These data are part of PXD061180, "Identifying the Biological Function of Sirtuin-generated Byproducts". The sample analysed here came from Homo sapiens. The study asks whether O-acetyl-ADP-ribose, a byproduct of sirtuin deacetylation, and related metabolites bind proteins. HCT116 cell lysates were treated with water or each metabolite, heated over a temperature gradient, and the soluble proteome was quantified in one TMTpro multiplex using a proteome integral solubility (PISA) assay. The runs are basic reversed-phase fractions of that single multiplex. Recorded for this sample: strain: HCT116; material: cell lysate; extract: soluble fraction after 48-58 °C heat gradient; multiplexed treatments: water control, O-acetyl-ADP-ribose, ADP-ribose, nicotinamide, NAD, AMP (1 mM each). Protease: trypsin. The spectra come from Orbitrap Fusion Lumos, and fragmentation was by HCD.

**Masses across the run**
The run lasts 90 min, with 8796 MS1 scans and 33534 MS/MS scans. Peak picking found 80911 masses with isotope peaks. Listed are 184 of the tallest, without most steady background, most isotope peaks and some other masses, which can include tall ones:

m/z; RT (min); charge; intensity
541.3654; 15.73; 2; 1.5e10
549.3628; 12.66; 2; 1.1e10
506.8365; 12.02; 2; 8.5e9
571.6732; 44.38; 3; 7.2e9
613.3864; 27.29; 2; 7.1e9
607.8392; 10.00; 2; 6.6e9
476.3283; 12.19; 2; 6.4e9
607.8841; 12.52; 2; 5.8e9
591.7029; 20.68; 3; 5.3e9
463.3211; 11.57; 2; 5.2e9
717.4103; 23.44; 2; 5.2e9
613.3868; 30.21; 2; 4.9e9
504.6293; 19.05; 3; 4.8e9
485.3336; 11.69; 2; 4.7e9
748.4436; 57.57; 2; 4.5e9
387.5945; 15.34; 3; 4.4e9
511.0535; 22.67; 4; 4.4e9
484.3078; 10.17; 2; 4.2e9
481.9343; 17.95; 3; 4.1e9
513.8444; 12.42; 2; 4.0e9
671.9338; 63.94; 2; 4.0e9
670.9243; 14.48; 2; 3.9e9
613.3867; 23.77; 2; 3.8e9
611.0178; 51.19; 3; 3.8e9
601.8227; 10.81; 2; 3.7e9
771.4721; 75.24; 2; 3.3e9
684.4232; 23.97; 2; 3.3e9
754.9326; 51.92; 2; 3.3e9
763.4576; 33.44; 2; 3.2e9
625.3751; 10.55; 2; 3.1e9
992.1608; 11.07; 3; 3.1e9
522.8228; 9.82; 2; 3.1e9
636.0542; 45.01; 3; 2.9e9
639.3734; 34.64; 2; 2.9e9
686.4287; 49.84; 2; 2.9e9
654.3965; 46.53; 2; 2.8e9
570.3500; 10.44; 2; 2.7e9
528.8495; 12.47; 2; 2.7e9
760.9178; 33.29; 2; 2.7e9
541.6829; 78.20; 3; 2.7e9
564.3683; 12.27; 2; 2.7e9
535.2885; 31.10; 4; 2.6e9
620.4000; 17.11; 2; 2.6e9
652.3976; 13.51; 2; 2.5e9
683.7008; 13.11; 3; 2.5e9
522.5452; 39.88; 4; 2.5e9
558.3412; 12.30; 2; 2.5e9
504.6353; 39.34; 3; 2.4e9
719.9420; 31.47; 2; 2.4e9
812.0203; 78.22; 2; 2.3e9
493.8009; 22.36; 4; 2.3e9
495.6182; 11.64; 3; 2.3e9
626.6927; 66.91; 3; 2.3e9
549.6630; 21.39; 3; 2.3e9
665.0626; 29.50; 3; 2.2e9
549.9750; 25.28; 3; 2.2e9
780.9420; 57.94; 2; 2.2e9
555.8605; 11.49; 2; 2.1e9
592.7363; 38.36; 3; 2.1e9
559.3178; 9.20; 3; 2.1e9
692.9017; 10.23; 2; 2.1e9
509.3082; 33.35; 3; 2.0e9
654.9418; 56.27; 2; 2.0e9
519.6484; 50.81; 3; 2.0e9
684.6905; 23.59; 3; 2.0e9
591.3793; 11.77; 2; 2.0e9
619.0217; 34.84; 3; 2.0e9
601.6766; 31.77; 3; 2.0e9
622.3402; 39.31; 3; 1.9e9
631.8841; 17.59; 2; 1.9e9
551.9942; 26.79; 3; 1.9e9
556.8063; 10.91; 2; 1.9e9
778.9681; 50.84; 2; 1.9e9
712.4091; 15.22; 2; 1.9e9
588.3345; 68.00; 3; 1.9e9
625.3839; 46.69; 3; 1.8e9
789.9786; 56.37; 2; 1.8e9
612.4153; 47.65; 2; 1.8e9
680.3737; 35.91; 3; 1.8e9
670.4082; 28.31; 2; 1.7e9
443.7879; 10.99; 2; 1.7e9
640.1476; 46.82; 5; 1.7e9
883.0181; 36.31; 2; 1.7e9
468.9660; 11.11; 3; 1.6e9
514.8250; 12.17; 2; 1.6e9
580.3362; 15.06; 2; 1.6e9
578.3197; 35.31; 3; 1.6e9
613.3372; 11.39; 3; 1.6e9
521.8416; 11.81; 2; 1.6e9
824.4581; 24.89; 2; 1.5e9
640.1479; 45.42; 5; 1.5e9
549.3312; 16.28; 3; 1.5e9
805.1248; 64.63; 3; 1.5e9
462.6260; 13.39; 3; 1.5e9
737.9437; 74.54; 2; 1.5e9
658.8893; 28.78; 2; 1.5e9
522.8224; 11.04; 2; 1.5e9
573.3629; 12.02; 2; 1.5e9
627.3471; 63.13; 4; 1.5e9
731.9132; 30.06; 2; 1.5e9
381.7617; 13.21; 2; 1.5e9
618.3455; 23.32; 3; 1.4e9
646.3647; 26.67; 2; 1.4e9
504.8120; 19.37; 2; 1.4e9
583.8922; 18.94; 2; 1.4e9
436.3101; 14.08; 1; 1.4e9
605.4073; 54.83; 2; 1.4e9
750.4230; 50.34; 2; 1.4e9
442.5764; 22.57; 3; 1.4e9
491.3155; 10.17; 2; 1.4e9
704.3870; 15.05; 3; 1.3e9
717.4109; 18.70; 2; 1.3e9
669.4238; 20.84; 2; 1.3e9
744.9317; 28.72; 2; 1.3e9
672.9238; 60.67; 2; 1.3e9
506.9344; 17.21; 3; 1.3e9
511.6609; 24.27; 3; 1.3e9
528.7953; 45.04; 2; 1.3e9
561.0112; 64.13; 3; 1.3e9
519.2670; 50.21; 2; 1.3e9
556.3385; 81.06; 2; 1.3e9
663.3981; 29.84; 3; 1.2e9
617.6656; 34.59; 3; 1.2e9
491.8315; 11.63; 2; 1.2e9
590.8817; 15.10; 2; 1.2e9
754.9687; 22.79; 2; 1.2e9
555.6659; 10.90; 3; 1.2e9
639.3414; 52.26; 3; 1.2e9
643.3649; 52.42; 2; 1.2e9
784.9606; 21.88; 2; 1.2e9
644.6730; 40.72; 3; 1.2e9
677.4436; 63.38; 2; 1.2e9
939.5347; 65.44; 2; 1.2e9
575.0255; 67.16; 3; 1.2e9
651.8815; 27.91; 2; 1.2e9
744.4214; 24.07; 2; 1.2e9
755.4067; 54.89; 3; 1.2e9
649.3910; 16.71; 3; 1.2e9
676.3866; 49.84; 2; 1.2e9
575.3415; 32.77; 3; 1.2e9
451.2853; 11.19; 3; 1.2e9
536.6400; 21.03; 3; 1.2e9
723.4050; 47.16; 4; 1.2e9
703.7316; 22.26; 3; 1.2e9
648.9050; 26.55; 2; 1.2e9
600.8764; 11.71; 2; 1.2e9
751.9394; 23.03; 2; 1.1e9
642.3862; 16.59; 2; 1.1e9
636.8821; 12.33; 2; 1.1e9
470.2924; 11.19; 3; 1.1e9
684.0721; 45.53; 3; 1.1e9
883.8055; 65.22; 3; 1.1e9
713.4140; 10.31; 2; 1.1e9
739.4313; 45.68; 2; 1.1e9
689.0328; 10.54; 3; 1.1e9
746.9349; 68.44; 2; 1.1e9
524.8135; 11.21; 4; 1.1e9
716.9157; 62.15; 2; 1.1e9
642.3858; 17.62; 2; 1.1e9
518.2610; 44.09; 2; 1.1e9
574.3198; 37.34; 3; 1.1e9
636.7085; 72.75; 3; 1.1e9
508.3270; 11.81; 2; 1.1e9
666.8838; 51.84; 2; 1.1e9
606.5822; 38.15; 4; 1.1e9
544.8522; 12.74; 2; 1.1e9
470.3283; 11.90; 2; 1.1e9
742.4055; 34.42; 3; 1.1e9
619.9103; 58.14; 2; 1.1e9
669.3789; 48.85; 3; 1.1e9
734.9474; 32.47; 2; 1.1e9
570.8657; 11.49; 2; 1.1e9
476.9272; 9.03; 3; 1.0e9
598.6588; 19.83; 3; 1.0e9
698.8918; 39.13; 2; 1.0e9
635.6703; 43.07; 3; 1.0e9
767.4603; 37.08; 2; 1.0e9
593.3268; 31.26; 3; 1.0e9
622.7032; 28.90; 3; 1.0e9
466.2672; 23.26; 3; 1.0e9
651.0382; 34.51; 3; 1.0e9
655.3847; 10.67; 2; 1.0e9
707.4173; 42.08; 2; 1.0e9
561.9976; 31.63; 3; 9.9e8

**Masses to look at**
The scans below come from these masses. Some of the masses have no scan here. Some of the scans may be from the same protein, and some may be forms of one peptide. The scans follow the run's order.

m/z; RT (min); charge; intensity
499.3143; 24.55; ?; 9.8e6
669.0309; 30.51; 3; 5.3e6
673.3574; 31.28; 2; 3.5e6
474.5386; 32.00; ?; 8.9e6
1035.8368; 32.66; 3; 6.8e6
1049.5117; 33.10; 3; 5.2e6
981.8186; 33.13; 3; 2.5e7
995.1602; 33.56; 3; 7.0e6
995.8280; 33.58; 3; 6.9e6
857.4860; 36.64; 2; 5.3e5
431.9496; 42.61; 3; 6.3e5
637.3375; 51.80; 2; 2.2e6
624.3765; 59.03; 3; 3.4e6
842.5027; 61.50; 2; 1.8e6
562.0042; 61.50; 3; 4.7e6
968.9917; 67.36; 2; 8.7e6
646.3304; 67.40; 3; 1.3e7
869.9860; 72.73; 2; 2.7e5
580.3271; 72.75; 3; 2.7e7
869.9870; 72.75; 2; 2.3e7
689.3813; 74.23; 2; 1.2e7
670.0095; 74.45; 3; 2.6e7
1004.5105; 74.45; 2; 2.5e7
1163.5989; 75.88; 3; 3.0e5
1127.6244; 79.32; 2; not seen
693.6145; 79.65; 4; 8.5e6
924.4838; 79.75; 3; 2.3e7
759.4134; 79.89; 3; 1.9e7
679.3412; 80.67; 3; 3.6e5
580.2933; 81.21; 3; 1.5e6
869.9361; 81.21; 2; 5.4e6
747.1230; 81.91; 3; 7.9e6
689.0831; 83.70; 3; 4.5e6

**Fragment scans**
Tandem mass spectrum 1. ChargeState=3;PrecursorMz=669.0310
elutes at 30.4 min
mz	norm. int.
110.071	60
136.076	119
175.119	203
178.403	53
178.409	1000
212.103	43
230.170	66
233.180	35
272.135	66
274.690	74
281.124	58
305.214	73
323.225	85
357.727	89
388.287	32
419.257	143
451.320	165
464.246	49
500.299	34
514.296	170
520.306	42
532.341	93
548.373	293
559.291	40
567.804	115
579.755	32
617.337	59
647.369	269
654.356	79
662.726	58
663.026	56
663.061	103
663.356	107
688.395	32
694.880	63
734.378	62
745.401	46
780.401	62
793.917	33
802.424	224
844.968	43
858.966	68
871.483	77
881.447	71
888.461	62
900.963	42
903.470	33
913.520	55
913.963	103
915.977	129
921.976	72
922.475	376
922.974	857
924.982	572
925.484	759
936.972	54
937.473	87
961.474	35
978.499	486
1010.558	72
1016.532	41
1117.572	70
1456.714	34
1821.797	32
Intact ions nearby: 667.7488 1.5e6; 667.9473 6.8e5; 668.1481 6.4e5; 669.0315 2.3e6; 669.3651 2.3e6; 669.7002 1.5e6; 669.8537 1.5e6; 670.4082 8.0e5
Matches:
1. (+304.21)-NLDIE(-18.01)RPTYTNLNR (confidence 85%)
Protein: Tubulin alpha-1C chain (TUBA1C, Q9BQE3) (or a close relative)
Assigned peaks: 136.08 is Y immonium; 175.12 is y1; 272.14 is y2-NH3; 305.21 is whole tag; 419.26 is b1; 514.30 is b6²⁺; 532.34 is b2; 559.29 is y9-NH3²⁺; 567.80 is y9²⁺; 617.34 is y5; 647.37 is b3; 663.03 is precursor-H2O³⁺; 663.36 is precursor-NH3³⁺; 694.88 is b9²⁺; 745.40 is b10²⁺; 780.40 is y6; 793.92 is y13²⁺; 802.42 is b11²⁺; 858.97 is b12²⁺; 871.48 is b5; 881.45 is y7; 961.47 is y8-NH3; 978.50 is y8; 1010.56 is b6-NH3; 1117.57 is y9-NH3; 1456.71 is y12-NH3

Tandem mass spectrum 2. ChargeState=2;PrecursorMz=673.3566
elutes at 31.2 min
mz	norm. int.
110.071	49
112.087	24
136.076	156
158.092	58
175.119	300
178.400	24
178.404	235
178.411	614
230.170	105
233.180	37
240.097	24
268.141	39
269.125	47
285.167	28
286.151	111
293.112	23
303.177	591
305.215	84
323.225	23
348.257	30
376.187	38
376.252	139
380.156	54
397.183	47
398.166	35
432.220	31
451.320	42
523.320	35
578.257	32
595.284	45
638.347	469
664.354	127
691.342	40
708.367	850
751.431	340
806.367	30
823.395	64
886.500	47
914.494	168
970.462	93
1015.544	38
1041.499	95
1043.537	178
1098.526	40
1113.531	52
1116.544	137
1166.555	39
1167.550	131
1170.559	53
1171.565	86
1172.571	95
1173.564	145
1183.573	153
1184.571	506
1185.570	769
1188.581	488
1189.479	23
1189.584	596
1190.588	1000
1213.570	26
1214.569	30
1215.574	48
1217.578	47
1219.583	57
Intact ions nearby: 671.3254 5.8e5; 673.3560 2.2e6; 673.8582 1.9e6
Matches:
1. (+304.21)-AFDLYEQR (confidence 99%)
Protein: Serine/threonine-protein kinase tousled-like 1 (TLK1, Q9UKI8)
Assigned peaks: 112.09 is R-NH3 immonium; 136.08 is Y immonium; 158.09 is y1-NH3; 175.12 is y1; 285.17 is y2-H2O; 286.15 is y2-NH3; 303.18 is y2; 305.22 is whole tag; 348.26 is a1; 376.19 is internal-FDL; 376.25 is b1; 432.22 is y3; 523.32 is b2; 578.26 is y4-NH3; 595.28 is y4; 638.35 is b3; 664.35 is precursor-H2O²⁺; 691.34 is y5-NH3; 708.37 is y5; 751.43 is b4; 806.37 is y6-NH3; 823.40 is y6; 886.50 is a5; 914.49 is b5; 970.46 is y7; 1015.54 is a6; 1043.54 is b6

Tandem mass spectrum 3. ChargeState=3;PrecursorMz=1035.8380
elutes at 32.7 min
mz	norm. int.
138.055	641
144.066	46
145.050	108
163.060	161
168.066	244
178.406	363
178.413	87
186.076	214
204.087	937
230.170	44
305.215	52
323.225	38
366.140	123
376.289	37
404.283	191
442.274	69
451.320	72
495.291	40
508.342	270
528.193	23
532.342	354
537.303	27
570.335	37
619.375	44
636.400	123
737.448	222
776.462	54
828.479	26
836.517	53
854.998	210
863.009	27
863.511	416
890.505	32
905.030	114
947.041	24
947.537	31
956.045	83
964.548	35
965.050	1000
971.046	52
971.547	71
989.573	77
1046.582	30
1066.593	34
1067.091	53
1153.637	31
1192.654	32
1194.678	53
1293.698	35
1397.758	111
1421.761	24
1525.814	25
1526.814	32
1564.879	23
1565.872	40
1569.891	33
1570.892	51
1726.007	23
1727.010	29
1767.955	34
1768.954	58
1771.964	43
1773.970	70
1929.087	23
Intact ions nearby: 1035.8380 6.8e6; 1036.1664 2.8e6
Matches:
1. (+304.21)-VQPFN(+1378.48)VTQGK(+304.21) selected as M+1 (confidence 90%)
Protein: Lysosome-associated membrane glycoprotein 2 (LAMP2, P13473)
Assigned peaks: 138.06 is HexNAc fragment; 144.07 is HexNAc fragment; 168.07 is HexNAc-2H2O; 186.08 is HexNAc-H2O; 204.09 is HexNAc; 305.22 is whole tag; 366.14 is HexHexNAc; 376.29 is a1; 404.28 is b1; 451.32 is y1; 508.34 is y2; 528.19 is Hex2HexNAc; 532.34 is b2; 619.38 is y3-NH3; 636.40 is y3; 737.45 is y4; 776.46 is b4; 836.52 is y5; 863.51 is Y0²⁺; 890.51 is b5; 965.05 is Y1²⁺; 989.57 is b6; 1066.59 is Y2²⁺; 1067.09 is Y2²⁺ iso1; 1194.68 is y8; 1726.01 is Y0; 1727.01 is Y0 iso1; 1929.09 is Y1

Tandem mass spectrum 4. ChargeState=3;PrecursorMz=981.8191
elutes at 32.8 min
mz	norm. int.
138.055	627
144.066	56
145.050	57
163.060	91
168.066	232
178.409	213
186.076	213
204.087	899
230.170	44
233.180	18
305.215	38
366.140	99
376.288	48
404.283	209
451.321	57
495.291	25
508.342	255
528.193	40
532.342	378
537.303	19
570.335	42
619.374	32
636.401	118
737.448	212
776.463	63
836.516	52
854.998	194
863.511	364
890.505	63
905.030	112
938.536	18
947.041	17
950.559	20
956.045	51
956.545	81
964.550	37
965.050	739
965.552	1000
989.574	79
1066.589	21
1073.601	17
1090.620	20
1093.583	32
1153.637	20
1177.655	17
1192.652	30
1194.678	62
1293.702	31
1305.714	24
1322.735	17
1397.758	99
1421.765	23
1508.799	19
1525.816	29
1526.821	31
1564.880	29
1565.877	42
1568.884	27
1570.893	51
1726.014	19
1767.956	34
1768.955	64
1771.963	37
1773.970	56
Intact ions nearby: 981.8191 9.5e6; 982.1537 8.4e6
Matches:
1. (+304.21)-VQPFN(+1216.42)VTQGK(+304.21) selected as M+1 (confidence 90%)
Protein: Lysosome-associated membrane glycoprotein 2 (LAMP2, P13473)
Assigned peaks: 138.06 is HexNAc fragment; 144.07 is HexNAc fragment; 168.07 is HexNAc-2H2O; 186.08 is HexNAc-H2O; 204.09 is HexNAc; 305.22 is whole tag; 366.14 is HexHexNAc; 376.29 is a1; 404.28 is b1; 451.32 is y1; 508.34 is y2; 528.19 is Hex2HexNAc; 532.34 is b2; 619.37 is y3-NH3; 636.40 is y3; 737.45 is y4; 776.46 is b4; 836.52 is y5; 863.51 is Y0²⁺; 890.51 is b5; 950.56 is y6; 965.05 is Y1²⁺; 965.55 is Y1²⁺ iso1; 989.57 is b6; 1066.59 is Y2²⁺; 1073.60 is b7-NH3; 1090.62 is b7; 1177.66 is y8-NH3; 1194.68 is y8; 1305.71 is y9-NH3; 1322.74 is y9; 1726.01 is Y0

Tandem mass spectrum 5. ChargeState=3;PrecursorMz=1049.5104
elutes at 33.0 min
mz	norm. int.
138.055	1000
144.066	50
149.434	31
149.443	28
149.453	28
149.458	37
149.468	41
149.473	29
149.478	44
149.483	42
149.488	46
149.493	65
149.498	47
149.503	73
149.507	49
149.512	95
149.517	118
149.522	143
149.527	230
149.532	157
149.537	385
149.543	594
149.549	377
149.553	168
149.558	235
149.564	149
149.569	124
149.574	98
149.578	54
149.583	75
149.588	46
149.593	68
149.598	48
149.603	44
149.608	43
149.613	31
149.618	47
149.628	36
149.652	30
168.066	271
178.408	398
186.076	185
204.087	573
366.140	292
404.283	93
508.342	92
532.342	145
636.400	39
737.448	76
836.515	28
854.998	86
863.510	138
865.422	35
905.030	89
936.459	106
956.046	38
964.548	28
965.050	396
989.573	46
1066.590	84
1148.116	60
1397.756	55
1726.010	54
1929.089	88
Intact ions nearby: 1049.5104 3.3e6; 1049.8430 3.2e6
Matches:
1. (+304.21)-VQPFN(+1419.50)VTQGK(+304.21) selected as M+1 (confidence 90%)
Protein: Lysosome-associated membrane glycoprotein 2 (LAMP2, P13473)
Assigned peaks: 138.06 is HexNAc fragment; 144.07 is HexNAc fragment; 168.07 is HexNAc-2H2O; 186.08 is HexNAc-H2O; 204.09 is HexNAc; 366.14 is HexHexNAc; 404.28 is b1; 508.34 is y2; 532.34 is b2; 636.40 is y3; 737.45 is y4; 836.52 is y5; 863.51 is Y0²⁺; 965.05 is Y1²⁺; 989.57 is b6; 1066.59 is Y2²⁺; 1726.01 is Y0; 1929.09 is Y1

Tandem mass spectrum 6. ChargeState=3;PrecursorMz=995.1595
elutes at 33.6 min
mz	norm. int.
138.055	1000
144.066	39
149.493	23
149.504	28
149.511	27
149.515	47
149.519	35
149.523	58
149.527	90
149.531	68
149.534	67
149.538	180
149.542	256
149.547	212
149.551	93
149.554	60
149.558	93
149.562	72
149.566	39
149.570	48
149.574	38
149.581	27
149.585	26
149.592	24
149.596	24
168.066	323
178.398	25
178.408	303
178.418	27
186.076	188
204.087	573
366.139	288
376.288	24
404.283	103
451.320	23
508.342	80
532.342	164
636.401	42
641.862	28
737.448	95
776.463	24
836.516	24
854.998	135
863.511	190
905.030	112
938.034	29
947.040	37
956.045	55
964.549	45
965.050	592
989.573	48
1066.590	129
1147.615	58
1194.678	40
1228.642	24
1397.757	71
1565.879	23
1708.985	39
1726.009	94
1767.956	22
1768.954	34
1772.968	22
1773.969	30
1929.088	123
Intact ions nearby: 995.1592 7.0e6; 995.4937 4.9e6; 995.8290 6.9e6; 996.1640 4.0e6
Matches:
1. (+304.21)-VQPFN(+1257.45)VTQGK(+304.21) (confidence 90%)
Protein: Lysosome-associated membrane glycoprotein 2 (LAMP2, P13473)
Assigned peaks: 138.06 is HexNAc fragment; 144.07 is HexNAc fragment; 168.07 is HexNAc-2H2O; 186.08 is HexNAc-H2O; 204.09 is HexNAc; 366.14 is HexHexNAc; 376.29 is a1; 404.28 is b1; 451.32 is y1; 508.34 is y2; 532.34 is b2; 636.40 is y3; 737.45 is y4; 776.46 is b4; 836.52 is y5; 863.51 is Y0²⁺; 965.05 is Y1²⁺; 989.57 is b6; 1066.59 is Y2²⁺; 1147.62 is Y3²⁺; 1194.68 is y8; 1228.64 is Y4²⁺; 1726.01 is Y0; 1929.09 is Y1

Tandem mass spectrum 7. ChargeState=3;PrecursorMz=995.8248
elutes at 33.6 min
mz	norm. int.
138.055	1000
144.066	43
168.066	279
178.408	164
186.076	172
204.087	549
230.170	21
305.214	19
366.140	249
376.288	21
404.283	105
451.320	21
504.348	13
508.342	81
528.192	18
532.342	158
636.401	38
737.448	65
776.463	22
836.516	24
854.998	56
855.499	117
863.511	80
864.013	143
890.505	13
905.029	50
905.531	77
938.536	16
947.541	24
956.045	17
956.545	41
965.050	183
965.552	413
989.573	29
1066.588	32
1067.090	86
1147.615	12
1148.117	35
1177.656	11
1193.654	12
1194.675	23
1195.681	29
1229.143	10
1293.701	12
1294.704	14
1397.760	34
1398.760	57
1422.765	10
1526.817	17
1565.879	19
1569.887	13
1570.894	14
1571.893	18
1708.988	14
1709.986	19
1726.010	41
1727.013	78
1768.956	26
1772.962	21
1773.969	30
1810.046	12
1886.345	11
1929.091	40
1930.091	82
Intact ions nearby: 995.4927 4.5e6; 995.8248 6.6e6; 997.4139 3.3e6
Matches:
1. (+304.21)-VQPFN(+1257.45)VTQGK(+304.21) selected as M+2 (confidence 90%)
Protein: Lysosome-associated membrane glycoprotein 2 (LAMP2, P13473)
Assigned peaks: 138.06 is HexNAc fragment; 144.07 is HexNAc fragment; 168.07 is HexNAc-2H2O; 186.08 is HexNAc-H2O; 204.09 is HexNAc; 305.21 is whole tag; 366.14 is HexHexNAc; 376.29 is a1; 404.28 is b1; 451.32 is y1; 504.35 is a2; 508.34 is y2; 528.19 is Hex2HexNAc; 532.34 is b2; 636.40 is y3; 737.45 is y4; 776.46 is b4; 836.52 is y5; 863.51 is Y0²⁺; 864.01 is Y0²⁺ iso1; 890.51 is b5; 965.05 is Y1²⁺; 965.55 is Y1²⁺ iso1; 989.57 is b6; 1066.59 is Y2²⁺; 1067.09 is Y2²⁺ iso1; 1147.62 is Y3²⁺; 1148.12 is Y3²⁺ iso1; 1177.66 is y8-NH3; 1194.68 is y8; 1195.68 is y8 iso1; 1726.01 is Y0; 1727.01 is Y0 iso1; 1929.09 is Y1; 1930.09 is Y1 iso1

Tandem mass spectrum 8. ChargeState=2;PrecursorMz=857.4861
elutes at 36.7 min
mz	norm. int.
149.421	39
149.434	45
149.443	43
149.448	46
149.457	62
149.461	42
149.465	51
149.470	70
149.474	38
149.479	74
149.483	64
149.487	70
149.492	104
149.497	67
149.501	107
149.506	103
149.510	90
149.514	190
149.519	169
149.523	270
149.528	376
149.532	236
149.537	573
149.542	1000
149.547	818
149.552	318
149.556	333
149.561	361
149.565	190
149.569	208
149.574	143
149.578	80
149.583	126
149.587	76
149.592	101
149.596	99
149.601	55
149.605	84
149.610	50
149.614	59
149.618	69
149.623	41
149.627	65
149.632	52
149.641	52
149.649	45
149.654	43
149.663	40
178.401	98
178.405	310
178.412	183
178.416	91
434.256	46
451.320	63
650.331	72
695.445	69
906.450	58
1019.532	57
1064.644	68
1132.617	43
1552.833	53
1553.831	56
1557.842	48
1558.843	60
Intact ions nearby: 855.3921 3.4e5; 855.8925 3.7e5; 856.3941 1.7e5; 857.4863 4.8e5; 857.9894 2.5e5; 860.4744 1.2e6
Matches:
1. (+304.21)-ETDNAAIIMK(+304.21) (confidence 90%)
Protein: Glia maturation factor gamma (GMFG, O60234)
Assigned peaks: 434.26 is b1; 451.32 is y1; 650.33 is b3; 695.45 is y3; 906.45 is b6; 1019.53 is b7; 1064.64 is y7; 1132.62 is b8

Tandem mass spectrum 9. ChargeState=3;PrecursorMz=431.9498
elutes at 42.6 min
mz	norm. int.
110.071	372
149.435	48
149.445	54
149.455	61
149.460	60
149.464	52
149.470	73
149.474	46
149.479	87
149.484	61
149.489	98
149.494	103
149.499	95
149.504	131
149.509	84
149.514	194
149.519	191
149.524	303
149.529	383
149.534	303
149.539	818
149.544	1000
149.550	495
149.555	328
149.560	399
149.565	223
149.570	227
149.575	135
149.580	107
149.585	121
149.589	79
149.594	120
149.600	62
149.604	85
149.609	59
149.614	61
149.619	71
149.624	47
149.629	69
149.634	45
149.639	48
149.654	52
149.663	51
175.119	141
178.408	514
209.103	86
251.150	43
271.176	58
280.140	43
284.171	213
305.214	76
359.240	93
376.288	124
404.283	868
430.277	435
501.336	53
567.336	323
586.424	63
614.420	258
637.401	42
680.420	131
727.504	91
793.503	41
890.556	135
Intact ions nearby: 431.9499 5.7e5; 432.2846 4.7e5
Matches:
1. (+304.21)-VPLLHAAIR (confidence 99%)
Protein: Sorbitol dehydrogenase (SORD, Q00796)
Assigned peaks: 110.07 is H immonium; 175.12 is y1; 271.18 is y2-NH3; 280.14 is internal-HAA; 284.17 is y5²⁺; 305.21 is whole tag; 359.24 is y3; 376.29 is a1; 404.28 is b1; 430.28 is y4; 501.34 is b2; 567.34 is y5; 586.42 is a3; 614.42 is b3; 680.42 is y6; 727.50 is b4; 793.50 is y7; 890.56 is y8

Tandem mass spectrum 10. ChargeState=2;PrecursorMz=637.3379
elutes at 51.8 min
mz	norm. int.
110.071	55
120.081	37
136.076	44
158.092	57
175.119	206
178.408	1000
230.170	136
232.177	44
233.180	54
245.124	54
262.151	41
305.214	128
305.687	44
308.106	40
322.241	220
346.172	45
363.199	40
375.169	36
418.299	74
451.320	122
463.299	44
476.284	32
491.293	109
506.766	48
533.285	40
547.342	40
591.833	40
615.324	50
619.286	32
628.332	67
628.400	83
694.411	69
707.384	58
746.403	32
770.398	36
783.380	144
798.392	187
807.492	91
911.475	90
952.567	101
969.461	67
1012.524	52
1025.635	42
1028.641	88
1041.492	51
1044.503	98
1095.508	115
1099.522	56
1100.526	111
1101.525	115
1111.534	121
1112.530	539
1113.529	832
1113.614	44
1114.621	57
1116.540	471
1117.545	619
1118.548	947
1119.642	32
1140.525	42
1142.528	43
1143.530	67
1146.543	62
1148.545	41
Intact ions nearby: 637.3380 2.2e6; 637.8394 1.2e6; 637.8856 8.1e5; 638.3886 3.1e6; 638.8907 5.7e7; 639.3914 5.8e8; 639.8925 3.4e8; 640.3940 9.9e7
Matches:
1. (+304.21)-WFC(+57.02)LTSR (confidence 90%)
Protein: Ras GTPase-activating protein 2 (RASA2, Q15283)
Assigned peaks: 120.08 is F immonium; 158.09 is y1-NH3; 175.12 is y1; 245.12 is y2-NH3; 262.15 is y2; 305.21 is whole tag; 346.17 is y3-NH3; 363.20 is y3; 463.30 is a1; 476.28 is y4; 491.29 is b1; 619.29 is y5-NH3; 628.33 is precursor-H2O²⁺; 770.40 is a3; 783.38 is y6; 798.39 is b3; 911.48 is b4; 1012.52 is b5

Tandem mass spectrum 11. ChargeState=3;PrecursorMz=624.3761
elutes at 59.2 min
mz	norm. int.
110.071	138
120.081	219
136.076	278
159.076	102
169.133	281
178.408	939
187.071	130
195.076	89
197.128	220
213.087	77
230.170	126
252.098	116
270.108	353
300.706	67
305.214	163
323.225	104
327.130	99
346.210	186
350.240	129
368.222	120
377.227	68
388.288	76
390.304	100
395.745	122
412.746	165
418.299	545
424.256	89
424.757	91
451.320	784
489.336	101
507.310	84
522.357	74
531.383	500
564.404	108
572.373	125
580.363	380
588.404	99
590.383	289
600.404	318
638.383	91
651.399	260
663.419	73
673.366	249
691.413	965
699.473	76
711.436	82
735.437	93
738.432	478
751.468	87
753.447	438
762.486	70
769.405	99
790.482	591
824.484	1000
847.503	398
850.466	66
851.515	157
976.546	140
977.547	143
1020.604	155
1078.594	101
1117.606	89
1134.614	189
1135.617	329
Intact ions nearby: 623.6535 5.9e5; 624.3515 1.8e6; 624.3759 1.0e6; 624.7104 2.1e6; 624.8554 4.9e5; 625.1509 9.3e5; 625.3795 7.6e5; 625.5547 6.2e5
Matches:
1. (+304.21)-LATYAPVISAEK(+304.21) (confidence 99%)
Protein: Tubulin alpha-1C chain (TUBA1C, Q9BQE3) (or a close relative)
Assigned peaks: 136.08 is Y immonium; 305.21 is whole tag; 390.30 is a1; 418.30 is b1; 451.32 is y1; 489.34 is b2; 572.37 is b3-H2O; 580.36 is y2; 590.38 is b3; 651.40 is y3; 735.44 is b4-H2O; 738.43 is y4; 753.45 is b4; 824.48 is b5; 851.52 is y5; 1020.60 is b7

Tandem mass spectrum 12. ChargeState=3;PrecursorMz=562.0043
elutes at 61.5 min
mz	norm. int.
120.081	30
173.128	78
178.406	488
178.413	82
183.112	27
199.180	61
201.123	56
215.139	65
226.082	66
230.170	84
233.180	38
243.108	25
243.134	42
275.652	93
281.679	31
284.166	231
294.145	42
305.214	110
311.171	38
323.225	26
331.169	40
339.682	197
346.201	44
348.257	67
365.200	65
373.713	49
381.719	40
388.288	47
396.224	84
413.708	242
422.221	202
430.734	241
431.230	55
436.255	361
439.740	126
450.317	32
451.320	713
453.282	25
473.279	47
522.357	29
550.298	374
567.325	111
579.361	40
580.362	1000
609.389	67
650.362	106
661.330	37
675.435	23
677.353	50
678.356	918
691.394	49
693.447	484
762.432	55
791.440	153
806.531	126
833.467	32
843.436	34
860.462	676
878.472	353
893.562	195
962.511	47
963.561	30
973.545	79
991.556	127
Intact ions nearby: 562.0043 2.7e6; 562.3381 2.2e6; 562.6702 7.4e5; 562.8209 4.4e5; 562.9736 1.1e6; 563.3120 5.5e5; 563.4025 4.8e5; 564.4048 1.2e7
Matches:
1. (+304.21)-MNQLSLLEK(+304.21) (confidence 99%)
Protein: EH domain-binding protein 1 (EHBP1, Q8NDI1)
Assigned peaks: 173.13 is internal-LS-CO; 183.11 is internal-LS-H2O; 201.12 is internal-LS; 215.14 is internal-LE-CO; 243.11 is internal-NQ; 243.13 is internal-LE; 281.68 is y2-H2O²⁺; 305.21 is whole tag; 436.26 is b1; 451.32 is y1; 550.30 is b2; 580.36 is y2; 650.36 is a3; 661.33 is b3-NH3; 675.44 is y3-H2O; 678.36 is b3; 693.45 is y3; 791.44 is b4; 806.53 is y4; 860.46 is b5-H2O; 878.47 is b5; 893.56 is y5; 963.56 is a6; 973.55 is b6-H2O; 991.56 is b6

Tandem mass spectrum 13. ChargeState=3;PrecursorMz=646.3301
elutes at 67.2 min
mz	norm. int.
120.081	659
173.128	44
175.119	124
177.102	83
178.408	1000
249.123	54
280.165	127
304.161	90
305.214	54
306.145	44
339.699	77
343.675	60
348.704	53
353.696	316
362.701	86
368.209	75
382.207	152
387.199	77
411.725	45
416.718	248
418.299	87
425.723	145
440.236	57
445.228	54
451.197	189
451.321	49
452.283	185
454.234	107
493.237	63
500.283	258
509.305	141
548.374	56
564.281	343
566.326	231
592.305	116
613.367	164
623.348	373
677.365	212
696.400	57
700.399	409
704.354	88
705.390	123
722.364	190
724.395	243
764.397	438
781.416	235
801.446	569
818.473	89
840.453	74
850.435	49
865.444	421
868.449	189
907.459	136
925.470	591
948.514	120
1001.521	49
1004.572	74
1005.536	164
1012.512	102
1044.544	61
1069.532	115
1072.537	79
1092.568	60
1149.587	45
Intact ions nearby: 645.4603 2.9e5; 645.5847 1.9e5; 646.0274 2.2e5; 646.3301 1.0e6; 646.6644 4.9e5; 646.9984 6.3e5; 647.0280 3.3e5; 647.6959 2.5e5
Matches:
1. (+304.21)-FGGGTGSGFTSLLM(+15.99)ER (confidence 99%)
Protein: Tubulin alpha-1C chain (TUBA1C, Q9BQE3) (or a close relative)
Assigned peaks: 120.08 is F immonium; 175.12 is y1; 249.12 is internal-FT; 304.16 is y2; 305.21 is whole tag; 306.15 is internal-GFT; 387.20 is y3-CH4SO; 451.20 is y3; 452.28 is b1; 500.28 is y4-CH4SO; 509.31 is b2; 564.28 is y4; 566.33 is b3; 613.37 is y5-CH4SO; 623.35 is b4; 677.37 is y5; 696.40 is a5; 700.40 is y6-CH4SO; 724.40 is b5; 764.40 is y6; 781.42 is b6; 801.45 is y7-CH4SO; 840.45 is a7; 850.44 is b7-H2O; 865.44 is y7; 868.45 is b7; 907.46 is b8-H2O; 925.47 is b8; 948.51 is y8-CH4SO; 1005.54 is y9-CH4SO; 1012.51 is y8; 1044.54 is a9; 1069.53 is y9; 1072.54 is b9; 1092.57 is y10-CH4SO; 1149.59 is y11-CH4SO

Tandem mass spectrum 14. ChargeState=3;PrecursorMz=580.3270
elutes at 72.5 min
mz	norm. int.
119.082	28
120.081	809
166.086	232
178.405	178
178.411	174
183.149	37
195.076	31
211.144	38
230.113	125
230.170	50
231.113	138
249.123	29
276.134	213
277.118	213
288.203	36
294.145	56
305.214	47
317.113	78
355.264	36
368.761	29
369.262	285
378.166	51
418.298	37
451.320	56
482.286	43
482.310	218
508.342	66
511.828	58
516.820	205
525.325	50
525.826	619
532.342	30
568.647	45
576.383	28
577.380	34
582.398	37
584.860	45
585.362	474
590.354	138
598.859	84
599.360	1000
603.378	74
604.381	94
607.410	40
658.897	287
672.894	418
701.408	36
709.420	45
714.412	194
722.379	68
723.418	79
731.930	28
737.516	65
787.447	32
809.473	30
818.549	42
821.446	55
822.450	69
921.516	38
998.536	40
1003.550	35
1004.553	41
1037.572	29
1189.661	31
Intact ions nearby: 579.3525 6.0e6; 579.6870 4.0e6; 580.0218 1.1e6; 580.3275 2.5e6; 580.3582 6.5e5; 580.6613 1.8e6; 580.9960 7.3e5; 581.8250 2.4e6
Matches:
1. (+304.21)-K(+304.21)PESFFTQF (confidence 99%)
Protein: SUMO-activating enzyme subunit 1 (SAE1, Q9UBE0)
Assigned peaks: 120.08 is F immonium; 166.09 is y1; 230.11 is internal-TQ; 231.11 is internal-FT-H2O; 249.12 is internal-FT; 276.13 is y2-H2O; 277.12 is y2-NH3; 294.15 is y2; 305.21 is whole tag; 369.26 is b1²⁺; 378.17 is y3-NH3; 482.31 is b3²⁺; 516.82 is b4-H2O²⁺; 525.83 is b4²⁺; 590.35 is b5-H2O²⁺; 599.36 is b5²⁺; 672.89 is b6²⁺; 714.41 is b7-H2O²⁺; 723.42 is b7²⁺; 737.52 is b1; 787.45 is b8²⁺

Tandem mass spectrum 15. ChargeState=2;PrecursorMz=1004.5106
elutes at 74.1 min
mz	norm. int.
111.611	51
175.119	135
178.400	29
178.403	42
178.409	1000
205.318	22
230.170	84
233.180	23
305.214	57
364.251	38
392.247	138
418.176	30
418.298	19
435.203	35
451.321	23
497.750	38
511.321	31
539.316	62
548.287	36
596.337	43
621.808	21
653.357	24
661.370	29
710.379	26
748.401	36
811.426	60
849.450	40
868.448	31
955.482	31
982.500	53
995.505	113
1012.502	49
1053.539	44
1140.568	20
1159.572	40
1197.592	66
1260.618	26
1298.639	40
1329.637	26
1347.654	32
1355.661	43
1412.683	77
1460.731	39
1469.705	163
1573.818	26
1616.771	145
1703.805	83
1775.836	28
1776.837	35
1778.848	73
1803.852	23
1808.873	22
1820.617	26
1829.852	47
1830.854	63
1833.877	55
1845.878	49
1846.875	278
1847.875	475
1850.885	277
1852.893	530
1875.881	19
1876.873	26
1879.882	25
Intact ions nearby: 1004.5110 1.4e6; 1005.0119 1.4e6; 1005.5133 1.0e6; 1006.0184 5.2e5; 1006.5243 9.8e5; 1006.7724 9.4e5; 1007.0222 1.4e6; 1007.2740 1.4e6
Against scan 13, this peptide measures about 71.04 Da heavier. Shared peaks include that scan's y1. Shifted by that mass: scan 13's y5 to 748.40 (y6 here), y9 to 1140.57 (y10 here).
Matches:
1. (+304.21)-SFGGGTGSGFTSLLMER (confidence 99%)
Protein: Tubulin alpha-1C chain (TUBA1C, Q9BQE3) (or a close relative)
Assigned peaks: 175.12 is y1; 305.21 is whole tag; 364.25 is a1; 392.25 is b1; 418.18 is y3-NH3; 435.20 is y3; 511.32 is a2; 539.32 is b2; 548.29 is y4; 596.34 is b3; 653.36 is b4; 661.37 is y5; 710.38 is b5; 748.40 is y6; 811.43 is b6; 849.45 is y7; 868.45 is b7; 955.48 is b8; 995.51 is precursor-H2O²⁺; 1012.50 is b9; 1053.54 is y9; 1140.57 is y10; 1159.57 is b10; 1197.59 is y11; 1260.62 is b11; 1298.64 is y12; 1329.64 is b12-H2O; 1347.65 is b12; 1355.66 is y13; 1412.68 is y14; 1460.73 is b13; 1469.71 is y15; 1573.82 is b14; 1616.77 is y16

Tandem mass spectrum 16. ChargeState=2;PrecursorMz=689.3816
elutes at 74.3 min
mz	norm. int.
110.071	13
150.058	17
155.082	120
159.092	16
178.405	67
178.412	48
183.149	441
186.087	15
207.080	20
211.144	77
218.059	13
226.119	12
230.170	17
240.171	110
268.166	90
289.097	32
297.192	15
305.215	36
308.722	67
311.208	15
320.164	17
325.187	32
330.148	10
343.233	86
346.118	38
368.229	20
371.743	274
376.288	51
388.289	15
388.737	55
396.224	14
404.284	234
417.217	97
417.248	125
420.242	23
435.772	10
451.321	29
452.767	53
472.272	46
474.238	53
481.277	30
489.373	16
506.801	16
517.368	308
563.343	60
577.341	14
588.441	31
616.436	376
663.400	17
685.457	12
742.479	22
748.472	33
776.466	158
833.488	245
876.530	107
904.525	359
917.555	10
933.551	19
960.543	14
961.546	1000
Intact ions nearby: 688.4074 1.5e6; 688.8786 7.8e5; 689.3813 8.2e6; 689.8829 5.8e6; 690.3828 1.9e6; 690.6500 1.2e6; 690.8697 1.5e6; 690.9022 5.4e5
Matches:
1. (+304.21)-VLVC(+57.02)GAGPIGM (confidence 99%)
Protein: Sorbitol dehydrogenase (SORD, Q00796)
Assigned peaks: 150.06 is y1; 155.08 is internal-GP; 183.15 is internal-PI-CO; 186.09 is internal-GAG; 207.08 is y2; 211.14 is internal-PI; 218.06 is internal-C(+57.02)G; 226.12 is internal-AGP; 268.17 is internal-GPI; 289.10 is internal-C(+57.02)GA; 305.22 is whole tag; 320.16 is y3; 325.19 is internal-GPIG; 346.12 is internal-C(+57.02)GAG; 376.29 is a1; 404.28 is b1; 417.22 is y4; 474.24 is y5; 489.37 is a2; 517.37 is b2; 588.44 is a3; 616.44 is b3; 748.47 is a4; 776.47 is b4; 833.49 is b5; 876.53 is a6; 904.53 is b6; 933.55 is a7; 961.55 is b7

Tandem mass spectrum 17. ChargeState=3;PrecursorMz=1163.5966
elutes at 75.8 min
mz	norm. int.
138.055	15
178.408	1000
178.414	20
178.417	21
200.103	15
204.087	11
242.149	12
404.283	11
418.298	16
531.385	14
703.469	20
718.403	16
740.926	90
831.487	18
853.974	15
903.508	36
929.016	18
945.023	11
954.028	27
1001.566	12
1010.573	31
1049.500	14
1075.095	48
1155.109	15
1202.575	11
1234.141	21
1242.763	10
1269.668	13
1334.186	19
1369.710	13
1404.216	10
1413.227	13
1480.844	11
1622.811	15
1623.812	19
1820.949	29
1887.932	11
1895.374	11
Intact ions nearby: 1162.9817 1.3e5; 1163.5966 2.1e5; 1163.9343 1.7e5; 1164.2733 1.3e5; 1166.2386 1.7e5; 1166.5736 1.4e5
Matches:
1. (+304.21)-VEGQLGC(+57.02)K(+304.21)PEVTIEC(+57.02)TGAEASIQAGIY (confidence 99%)
Protein: Sorbitol dehydrogenase (SORD, Q00796)
Assigned peaks: 242.15 is internal-AGI; 404.28 is b1; 718.40 is b4; 740.93 is b8²⁺; 831.49 is b5; 853.97 is b10²⁺; 903.51 is b11²⁺; 945.02 is b12-H2O²⁺; 954.03 is b12²⁺; 1001.57 is b13-H2O²⁺; 1010.57 is b13²⁺; 1075.10 is b14²⁺; 1155.11 is b15²⁺; 1234.14 is b17²⁺; 1269.67 is b18²⁺; 1334.19 is b19²⁺; 1369.71 is b20²⁺; 1404.22 is b21-H2O²⁺; 1413.23 is b21²⁺; 1480.84 is b8

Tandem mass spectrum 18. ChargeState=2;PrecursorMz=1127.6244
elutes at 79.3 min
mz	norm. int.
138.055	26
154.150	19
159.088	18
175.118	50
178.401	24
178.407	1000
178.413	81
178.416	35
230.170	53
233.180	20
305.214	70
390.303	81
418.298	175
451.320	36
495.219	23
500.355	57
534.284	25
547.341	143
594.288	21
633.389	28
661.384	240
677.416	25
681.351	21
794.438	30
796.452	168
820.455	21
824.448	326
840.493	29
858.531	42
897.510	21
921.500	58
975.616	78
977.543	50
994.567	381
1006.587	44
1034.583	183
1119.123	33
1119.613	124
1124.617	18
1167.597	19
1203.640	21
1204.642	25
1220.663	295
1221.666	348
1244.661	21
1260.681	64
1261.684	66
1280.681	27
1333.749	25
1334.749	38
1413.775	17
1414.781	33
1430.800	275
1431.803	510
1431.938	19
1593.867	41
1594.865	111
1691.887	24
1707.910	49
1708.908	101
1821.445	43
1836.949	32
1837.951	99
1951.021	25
Matches:
1. (+304.21)-LENYPIPEPGPNEVLLR (confidence 99%)
Protein: Sorbitol dehydrogenase (SORD, Q00796)
Assigned peaks: 175.12 is y1; 305.21 is whole tag; 390.30 is a1; 418.30 is b1; 495.22 is internal-PGPNE; 500.36 is y4; 547.34 is b2; 594.29 is internal-PGPNEV; 633.39 is a3; 661.38 is b3; 796.45 is a4; 824.45 is b4; 840.49 is y7; 897.51 is y8; 921.50 is b5; 977.54 is y9-NH3; 994.57 is y9; 1006.59 is a6; 1034.58 is b6; 1203.64 is y11-NH3; 1204.64 is y11-NH3 iso1; 1220.66 is y11; 1221.67 is y11 iso1; 1260.68 is b8; 1261.68 is b8 iso1; 1333.75 is y12; 1334.75 is y12 iso1; 1413.78 is y13-NH3; 1430.80 is y13; 1593.87 is y14; 1707.91 is y15; 1836.95 is y16

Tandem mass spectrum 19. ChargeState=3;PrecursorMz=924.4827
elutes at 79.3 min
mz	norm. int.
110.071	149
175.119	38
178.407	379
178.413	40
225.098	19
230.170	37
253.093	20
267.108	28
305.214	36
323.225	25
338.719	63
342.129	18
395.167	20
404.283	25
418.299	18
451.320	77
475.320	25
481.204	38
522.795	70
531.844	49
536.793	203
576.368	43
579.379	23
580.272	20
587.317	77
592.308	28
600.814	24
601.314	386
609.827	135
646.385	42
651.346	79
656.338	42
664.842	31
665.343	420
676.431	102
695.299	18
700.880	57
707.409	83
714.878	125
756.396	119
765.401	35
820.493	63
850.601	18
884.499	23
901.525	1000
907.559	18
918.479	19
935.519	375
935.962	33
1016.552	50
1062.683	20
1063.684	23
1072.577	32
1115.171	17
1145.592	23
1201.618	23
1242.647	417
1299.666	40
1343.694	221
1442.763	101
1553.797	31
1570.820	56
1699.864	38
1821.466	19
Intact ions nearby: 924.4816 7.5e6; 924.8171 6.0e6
Matches:
1. (+304.21)-GLTMLDHEQVTPEDPGAQFLIR (confidence 98%)
Protein: SUMO-activating enzyme subunit 1 (SAE1, Q9UBE0)
Assigned peaks: 110.07 is H immonium; 175.12 is y1; 225.10 is internal-DH-CO; 253.09 is internal-DH; 267.11 is internal-HE; 305.21 is whole tag; 342.13 is internal-PED; 395.17 is internal-HEQ; 475.32 is b2; 536.79 is b7²⁺; 576.37 is b3; 592.31 is b8-H2O²⁺; 601.31 is b8²⁺; 656.34 is b9-H2O²⁺; 665.34 is b9²⁺; 707.41 is b4; 714.88 is b10²⁺; 756.40 is b11-H2O²⁺; 765.40 is b11²⁺; 820.49 is b5; 884.50 is y8-NH3; 901.53 is y8; 918.48 is precursor-H2O³⁺; 935.52 is b6; 935.96 is b14²⁺; 1016.55 is y9; 1072.58 is b7; 1145.59 is y10; 1201.62 is b8; 1242.65 is y11; 1343.69 is y12; 1442.76 is y13; 1553.80 is y14-NH3; 1570.82 is y14; 1699.86 is y15

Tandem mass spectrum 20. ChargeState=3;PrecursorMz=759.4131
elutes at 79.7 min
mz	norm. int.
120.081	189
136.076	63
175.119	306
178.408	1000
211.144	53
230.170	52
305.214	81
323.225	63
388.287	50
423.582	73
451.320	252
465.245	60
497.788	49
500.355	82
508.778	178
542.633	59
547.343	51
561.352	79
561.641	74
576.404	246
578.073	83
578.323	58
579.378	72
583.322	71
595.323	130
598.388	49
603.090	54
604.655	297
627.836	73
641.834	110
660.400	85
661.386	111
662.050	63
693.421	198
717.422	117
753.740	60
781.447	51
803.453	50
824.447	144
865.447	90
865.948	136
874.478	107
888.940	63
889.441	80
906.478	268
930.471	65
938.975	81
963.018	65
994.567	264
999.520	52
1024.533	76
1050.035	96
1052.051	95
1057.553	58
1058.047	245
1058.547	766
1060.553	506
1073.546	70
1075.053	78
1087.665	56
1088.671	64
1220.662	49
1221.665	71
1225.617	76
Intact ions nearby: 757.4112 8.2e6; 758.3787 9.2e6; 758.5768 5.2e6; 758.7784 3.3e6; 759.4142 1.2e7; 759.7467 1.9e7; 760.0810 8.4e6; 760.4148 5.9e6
Matches:
1. (+304.21)-LENYPIPEPGPNEVLLR and a sodium ion in place of a proton (+21.982 Da), position not fixed by the fragments (confidence 40%)
Protein: Sorbitol dehydrogenase (SORD, Q00796), if the peptide is right
Assigned peaks: 136.08 is Y immonium; 175.12 is y1; 305.21 is whole tag; 497.79 is y9²⁺; 500.36 is y4; 547.34 is b2; 661.39 is b3; 753.74 is precursor-NH3³⁺; 824.45 is b4; 865.45 is y15²⁺; 865.95 is y15²⁺ iso1; 994.57 is y9; 1225.62 is y11-NH3

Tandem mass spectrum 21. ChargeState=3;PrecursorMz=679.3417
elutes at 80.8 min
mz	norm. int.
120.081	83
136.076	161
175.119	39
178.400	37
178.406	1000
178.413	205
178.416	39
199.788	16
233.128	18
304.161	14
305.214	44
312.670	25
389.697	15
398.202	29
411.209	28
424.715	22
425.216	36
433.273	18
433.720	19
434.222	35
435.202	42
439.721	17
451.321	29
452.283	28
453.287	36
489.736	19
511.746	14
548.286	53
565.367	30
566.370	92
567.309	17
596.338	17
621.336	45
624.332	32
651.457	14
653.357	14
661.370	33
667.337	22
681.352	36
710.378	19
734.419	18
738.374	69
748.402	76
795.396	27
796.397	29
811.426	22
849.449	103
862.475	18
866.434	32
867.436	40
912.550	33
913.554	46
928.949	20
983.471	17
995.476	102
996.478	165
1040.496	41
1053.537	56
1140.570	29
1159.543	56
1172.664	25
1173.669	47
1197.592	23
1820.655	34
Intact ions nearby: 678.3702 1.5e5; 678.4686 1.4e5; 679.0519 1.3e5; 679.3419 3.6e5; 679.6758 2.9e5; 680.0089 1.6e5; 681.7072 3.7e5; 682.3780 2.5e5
Relative to scan 15, the neutral mass is about 28.00 Da heavier. Recurring here: that scan's y3, y4, y5, y6, y7, y9, y10 and y11. Moved by the same mass: that scan's b2 to 567.31, b3 to 624.33, b4 to 681.35, b5 to 738.37, b8 to 983.47.
Matches:
1. (+304.21)-S(+27.99)FGGGTGSGFTSLLMER (confidence 85%)
Protein: Tubulin alpha-1C chain (TUBA1C, Q9BQE3) (or a close relative)
Assigned peaks: 120.08 is F immonium; 175.12 is y1; 304.16 is y2; 305.21 is whole tag; 435.20 is y3; 548.29 is y4; 567.31 is b2; 596.34 is a3; 624.33 is b3; 653.36 is a4; 661.37 is y5; 681.35 is b4; 710.38 is a5; 738.37 is b5; 748.40 is y6; 849.45 is y7; 983.47 is b8; 1040.50 is b9; 1053.54 is y9; 1140.57 is y10; 1197.59 is y11

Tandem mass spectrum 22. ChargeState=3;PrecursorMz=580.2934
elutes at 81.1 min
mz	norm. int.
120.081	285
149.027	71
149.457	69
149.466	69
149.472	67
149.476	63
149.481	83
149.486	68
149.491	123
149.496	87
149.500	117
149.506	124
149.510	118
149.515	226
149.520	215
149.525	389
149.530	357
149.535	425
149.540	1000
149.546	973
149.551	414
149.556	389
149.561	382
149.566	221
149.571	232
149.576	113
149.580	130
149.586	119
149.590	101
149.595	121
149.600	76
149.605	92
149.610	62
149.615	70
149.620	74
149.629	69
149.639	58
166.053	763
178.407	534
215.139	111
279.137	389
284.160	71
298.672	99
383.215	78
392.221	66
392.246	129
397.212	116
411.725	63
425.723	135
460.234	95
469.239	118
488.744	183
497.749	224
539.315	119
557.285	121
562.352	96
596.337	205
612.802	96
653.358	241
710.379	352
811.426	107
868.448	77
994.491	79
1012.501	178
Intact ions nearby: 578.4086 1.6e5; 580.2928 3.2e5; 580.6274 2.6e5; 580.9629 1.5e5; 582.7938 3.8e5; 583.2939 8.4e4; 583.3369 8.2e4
Against scan 15, the neutral mass is about 269.15 Da lighter. Shared peaks include that scan's b1, b2, b3, b4, b5, b6, b7 and b9. Moved by the same mass: scan 15's y3 to 166.05 (y1 here), y4 to 279.14 (y2 here), y5 to 392.22 (y3 here).
Matches:
1. (+304.21)-SFGGGTGSGFTSLLM(+15.99) (confidence 99%)
Protein: Tubulin alpha-1C chain (TUBA1C, Q9BQE3) (or a close relative)
Assigned peaks: 120.08 is F immonium; 166.05 is y1; 215.14 is y2-CH4SO; 279.14 is y2; 392.22 is y3; 392.25 is b1; 539.32 is b2; 596.34 is b3; 653.36 is b4; 710.38 is b5; 811.43 is b6; 868.45 is b7; 994.49 is b9-H2O; 1012.50 is b9

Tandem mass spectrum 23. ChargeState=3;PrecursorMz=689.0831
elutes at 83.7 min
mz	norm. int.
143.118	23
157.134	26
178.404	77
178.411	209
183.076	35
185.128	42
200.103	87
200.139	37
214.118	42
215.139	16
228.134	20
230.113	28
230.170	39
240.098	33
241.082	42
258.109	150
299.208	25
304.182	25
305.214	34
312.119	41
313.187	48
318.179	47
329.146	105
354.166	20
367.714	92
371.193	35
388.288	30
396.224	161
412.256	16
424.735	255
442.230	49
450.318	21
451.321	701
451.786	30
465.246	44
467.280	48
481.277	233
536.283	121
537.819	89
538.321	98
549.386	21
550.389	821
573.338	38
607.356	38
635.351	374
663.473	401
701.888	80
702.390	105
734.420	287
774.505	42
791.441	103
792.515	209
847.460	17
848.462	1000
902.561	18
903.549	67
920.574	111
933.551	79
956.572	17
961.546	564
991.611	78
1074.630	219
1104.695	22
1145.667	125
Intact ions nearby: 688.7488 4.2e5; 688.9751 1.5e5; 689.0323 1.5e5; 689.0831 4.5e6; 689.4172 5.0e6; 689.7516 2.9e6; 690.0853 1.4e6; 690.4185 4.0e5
Matches:
1. (+304.21)-C(+57.02)AVVGGILAQEIVK(+304.21) (confidence 99%)
Protein: SUMO-activating enzyme subunit 1 (SAE1, Q9UBE0)
Assigned peaks: 157.13 is internal-LA-CO; 185.13 is internal-LA; 200.10 is internal-AQ; 214.12 is internal-VGG; 228.13 is internal-GGI; 230.11 is internal-QE-CO; 240.10 is internal-QE-H2O; 258.11 is internal-QE; 305.21 is whole tag; 313.19 is internal-LAQ; 329.15 is internal-AQE; 371.19 is internal-QEI; 442.23 is internal-LAQE; 451.32 is y1; 451.79 is y5-H2O²⁺; 465.25 is b1; 536.28 is b2; 550.39 is y2; 607.36 is a3; 635.35 is b3; 663.47 is y3; 734.42 is b4; 774.51 is y4-H2O; 791.44 is b5; 792.52 is y4; 848.46 is b6; 902.56 is y5-H2O; 903.55 is y5-NH3; 920.57 is y5; 933.55 is a7; 961.55 is b7; 991.61 is y6; 1074.63 is b8; 1104.70 is y7; 1145.67 is b9

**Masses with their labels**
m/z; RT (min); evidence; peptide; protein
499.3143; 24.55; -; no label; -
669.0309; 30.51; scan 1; (+304.21)-NLDIE(-18.01)RPTYTNLNR; TUBA1C (or a close relative)
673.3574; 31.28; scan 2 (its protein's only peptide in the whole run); (+304.21)-AFDLYEQR; TLK1 (rests on one peptide)
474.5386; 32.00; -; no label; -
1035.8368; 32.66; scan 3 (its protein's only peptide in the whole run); (+304.21)-VQPFN(+1378.48)VTQGK(+304.21) selected as M+1; LAMP2 (rests on one peptide)
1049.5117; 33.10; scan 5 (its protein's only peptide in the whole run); (+304.21)-VQPFN(+1419.50)VTQGK(+304.21) selected as M+1; LAMP2 (rests on one peptide)
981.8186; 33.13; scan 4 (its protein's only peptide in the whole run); (+304.21)-VQPFN(+1216.42)VTQGK(+304.21) selected as M+1; LAMP2 (rests on one peptide)
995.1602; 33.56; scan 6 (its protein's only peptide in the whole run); (+304.21)-VQPFN(+1257.45)VTQGK(+304.21); LAMP2 (rests on one peptide)
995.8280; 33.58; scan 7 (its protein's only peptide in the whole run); (+304.21)-VQPFN(+1257.45)VTQGK(+304.21) selected as M+2; LAMP2 (rests on one peptide)
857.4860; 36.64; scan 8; (+304.21)-ETDNAAIIMK(+304.21); GMFG
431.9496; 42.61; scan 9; (+304.21)-VPLLHAAIR; SORD
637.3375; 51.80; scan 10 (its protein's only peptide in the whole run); (+304.21)-WFC(+57.02)LTSR; RASA2 (rests on one peptide)
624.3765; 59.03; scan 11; (+304.21)-LATYAPVISAEK(+304.21); TUBA1C (or a close relative)
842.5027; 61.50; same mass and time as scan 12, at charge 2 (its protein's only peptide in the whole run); (+304.21)-MNQLSLLEK(+304.21); EHBP1 (rests on one peptide)
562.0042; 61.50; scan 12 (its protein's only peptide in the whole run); (+304.21)-MNQLSLLEK(+304.21); EHBP1 (rests on one peptide)
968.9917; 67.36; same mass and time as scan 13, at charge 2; (+304.21)-FGGGTGSGFTSLLM(+15.99)ER; TUBA1C (or a close relative)
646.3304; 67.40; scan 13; (+304.21)-FGGGTGSGFTSLLM(+15.99)ER; TUBA1C (or a close relative)
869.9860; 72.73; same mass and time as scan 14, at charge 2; (+304.21)-K(+304.21)PESFFTQF; SAE1
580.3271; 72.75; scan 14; (+304.21)-K(+304.21)PESFFTQF; SAE1
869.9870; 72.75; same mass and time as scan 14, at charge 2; (+304.21)-K(+304.21)PESFFTQF; SAE1
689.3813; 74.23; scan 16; (+304.21)-VLVC(+57.02)GAGPIGM; SORD
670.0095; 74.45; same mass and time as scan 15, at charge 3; (+304.21)-SFGGGTGSGFTSLLMER; TUBA1C (or a close relative)
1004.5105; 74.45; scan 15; (+304.21)-SFGGGTGSGFTSLLMER; TUBA1C (or a close relative)
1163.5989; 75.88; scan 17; (+304.21)-VEGQLGC(+57.02)K(+304.21)PEVTIEC(+57.02)TGAEASIQAGIY; SORD
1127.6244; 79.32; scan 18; (+304.21)-LENYPIPEPGPNEVLLR; SORD
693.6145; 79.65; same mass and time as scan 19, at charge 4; (+304.21)-GLTMLDHEQVTPEDPGAQFLIR; SAE1
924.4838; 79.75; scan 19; (+304.21)-GLTMLDHEQVTPEDPGAQFLIR; SAE1
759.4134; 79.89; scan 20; (+304.21)-LENYPIPEPGPNEVLLR + a sodium ion in place of a proton (+21.982 Da) (site open) (only a guess); SORD, if the peptide is right
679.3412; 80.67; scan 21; (+304.21)-S(+27.99)FGGGTGSGFTSLLMER; TUBA1C (or a close relative)
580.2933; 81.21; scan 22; (+304.21)-SFGGGTGSGFTSLLM(+15.99); TUBA1C (or a close relative)
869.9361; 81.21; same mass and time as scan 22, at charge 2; (+304.21)-SFGGGTGSGFTSLLM(+15.99); TUBA1C (or a close relative)
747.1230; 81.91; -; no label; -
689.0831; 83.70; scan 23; (+304.21)-C(+57.02)AVVGGILAQEIVK(+304.21); SAE1

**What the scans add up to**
- Scans 1, 11, 13, 15, 21 and 22: 5 peptides of Tubulin alpha-1C chain (TUBA1C, Q9BQE3). These scans cover residues 140-156, 216-229 and 269-280 of its 449 residues. Each could also come from a close relative.
- Scans 9, 16, 17 and 18: 4 peptides of Sorbitol dehydrogenase (SORD, Q00796). These scans cover residues 22-38, 176-186, 236-262 and 282-290 of its 357 residues. Scan 20 may belong here too.
- Scans 14, 19 and 23: 3 peptides of SUMO-activating enzyme subunit 1 (SAE1, Q9UBE0). These scans cover residues 62-83, 118-126 and 303-316 of its 346 residues.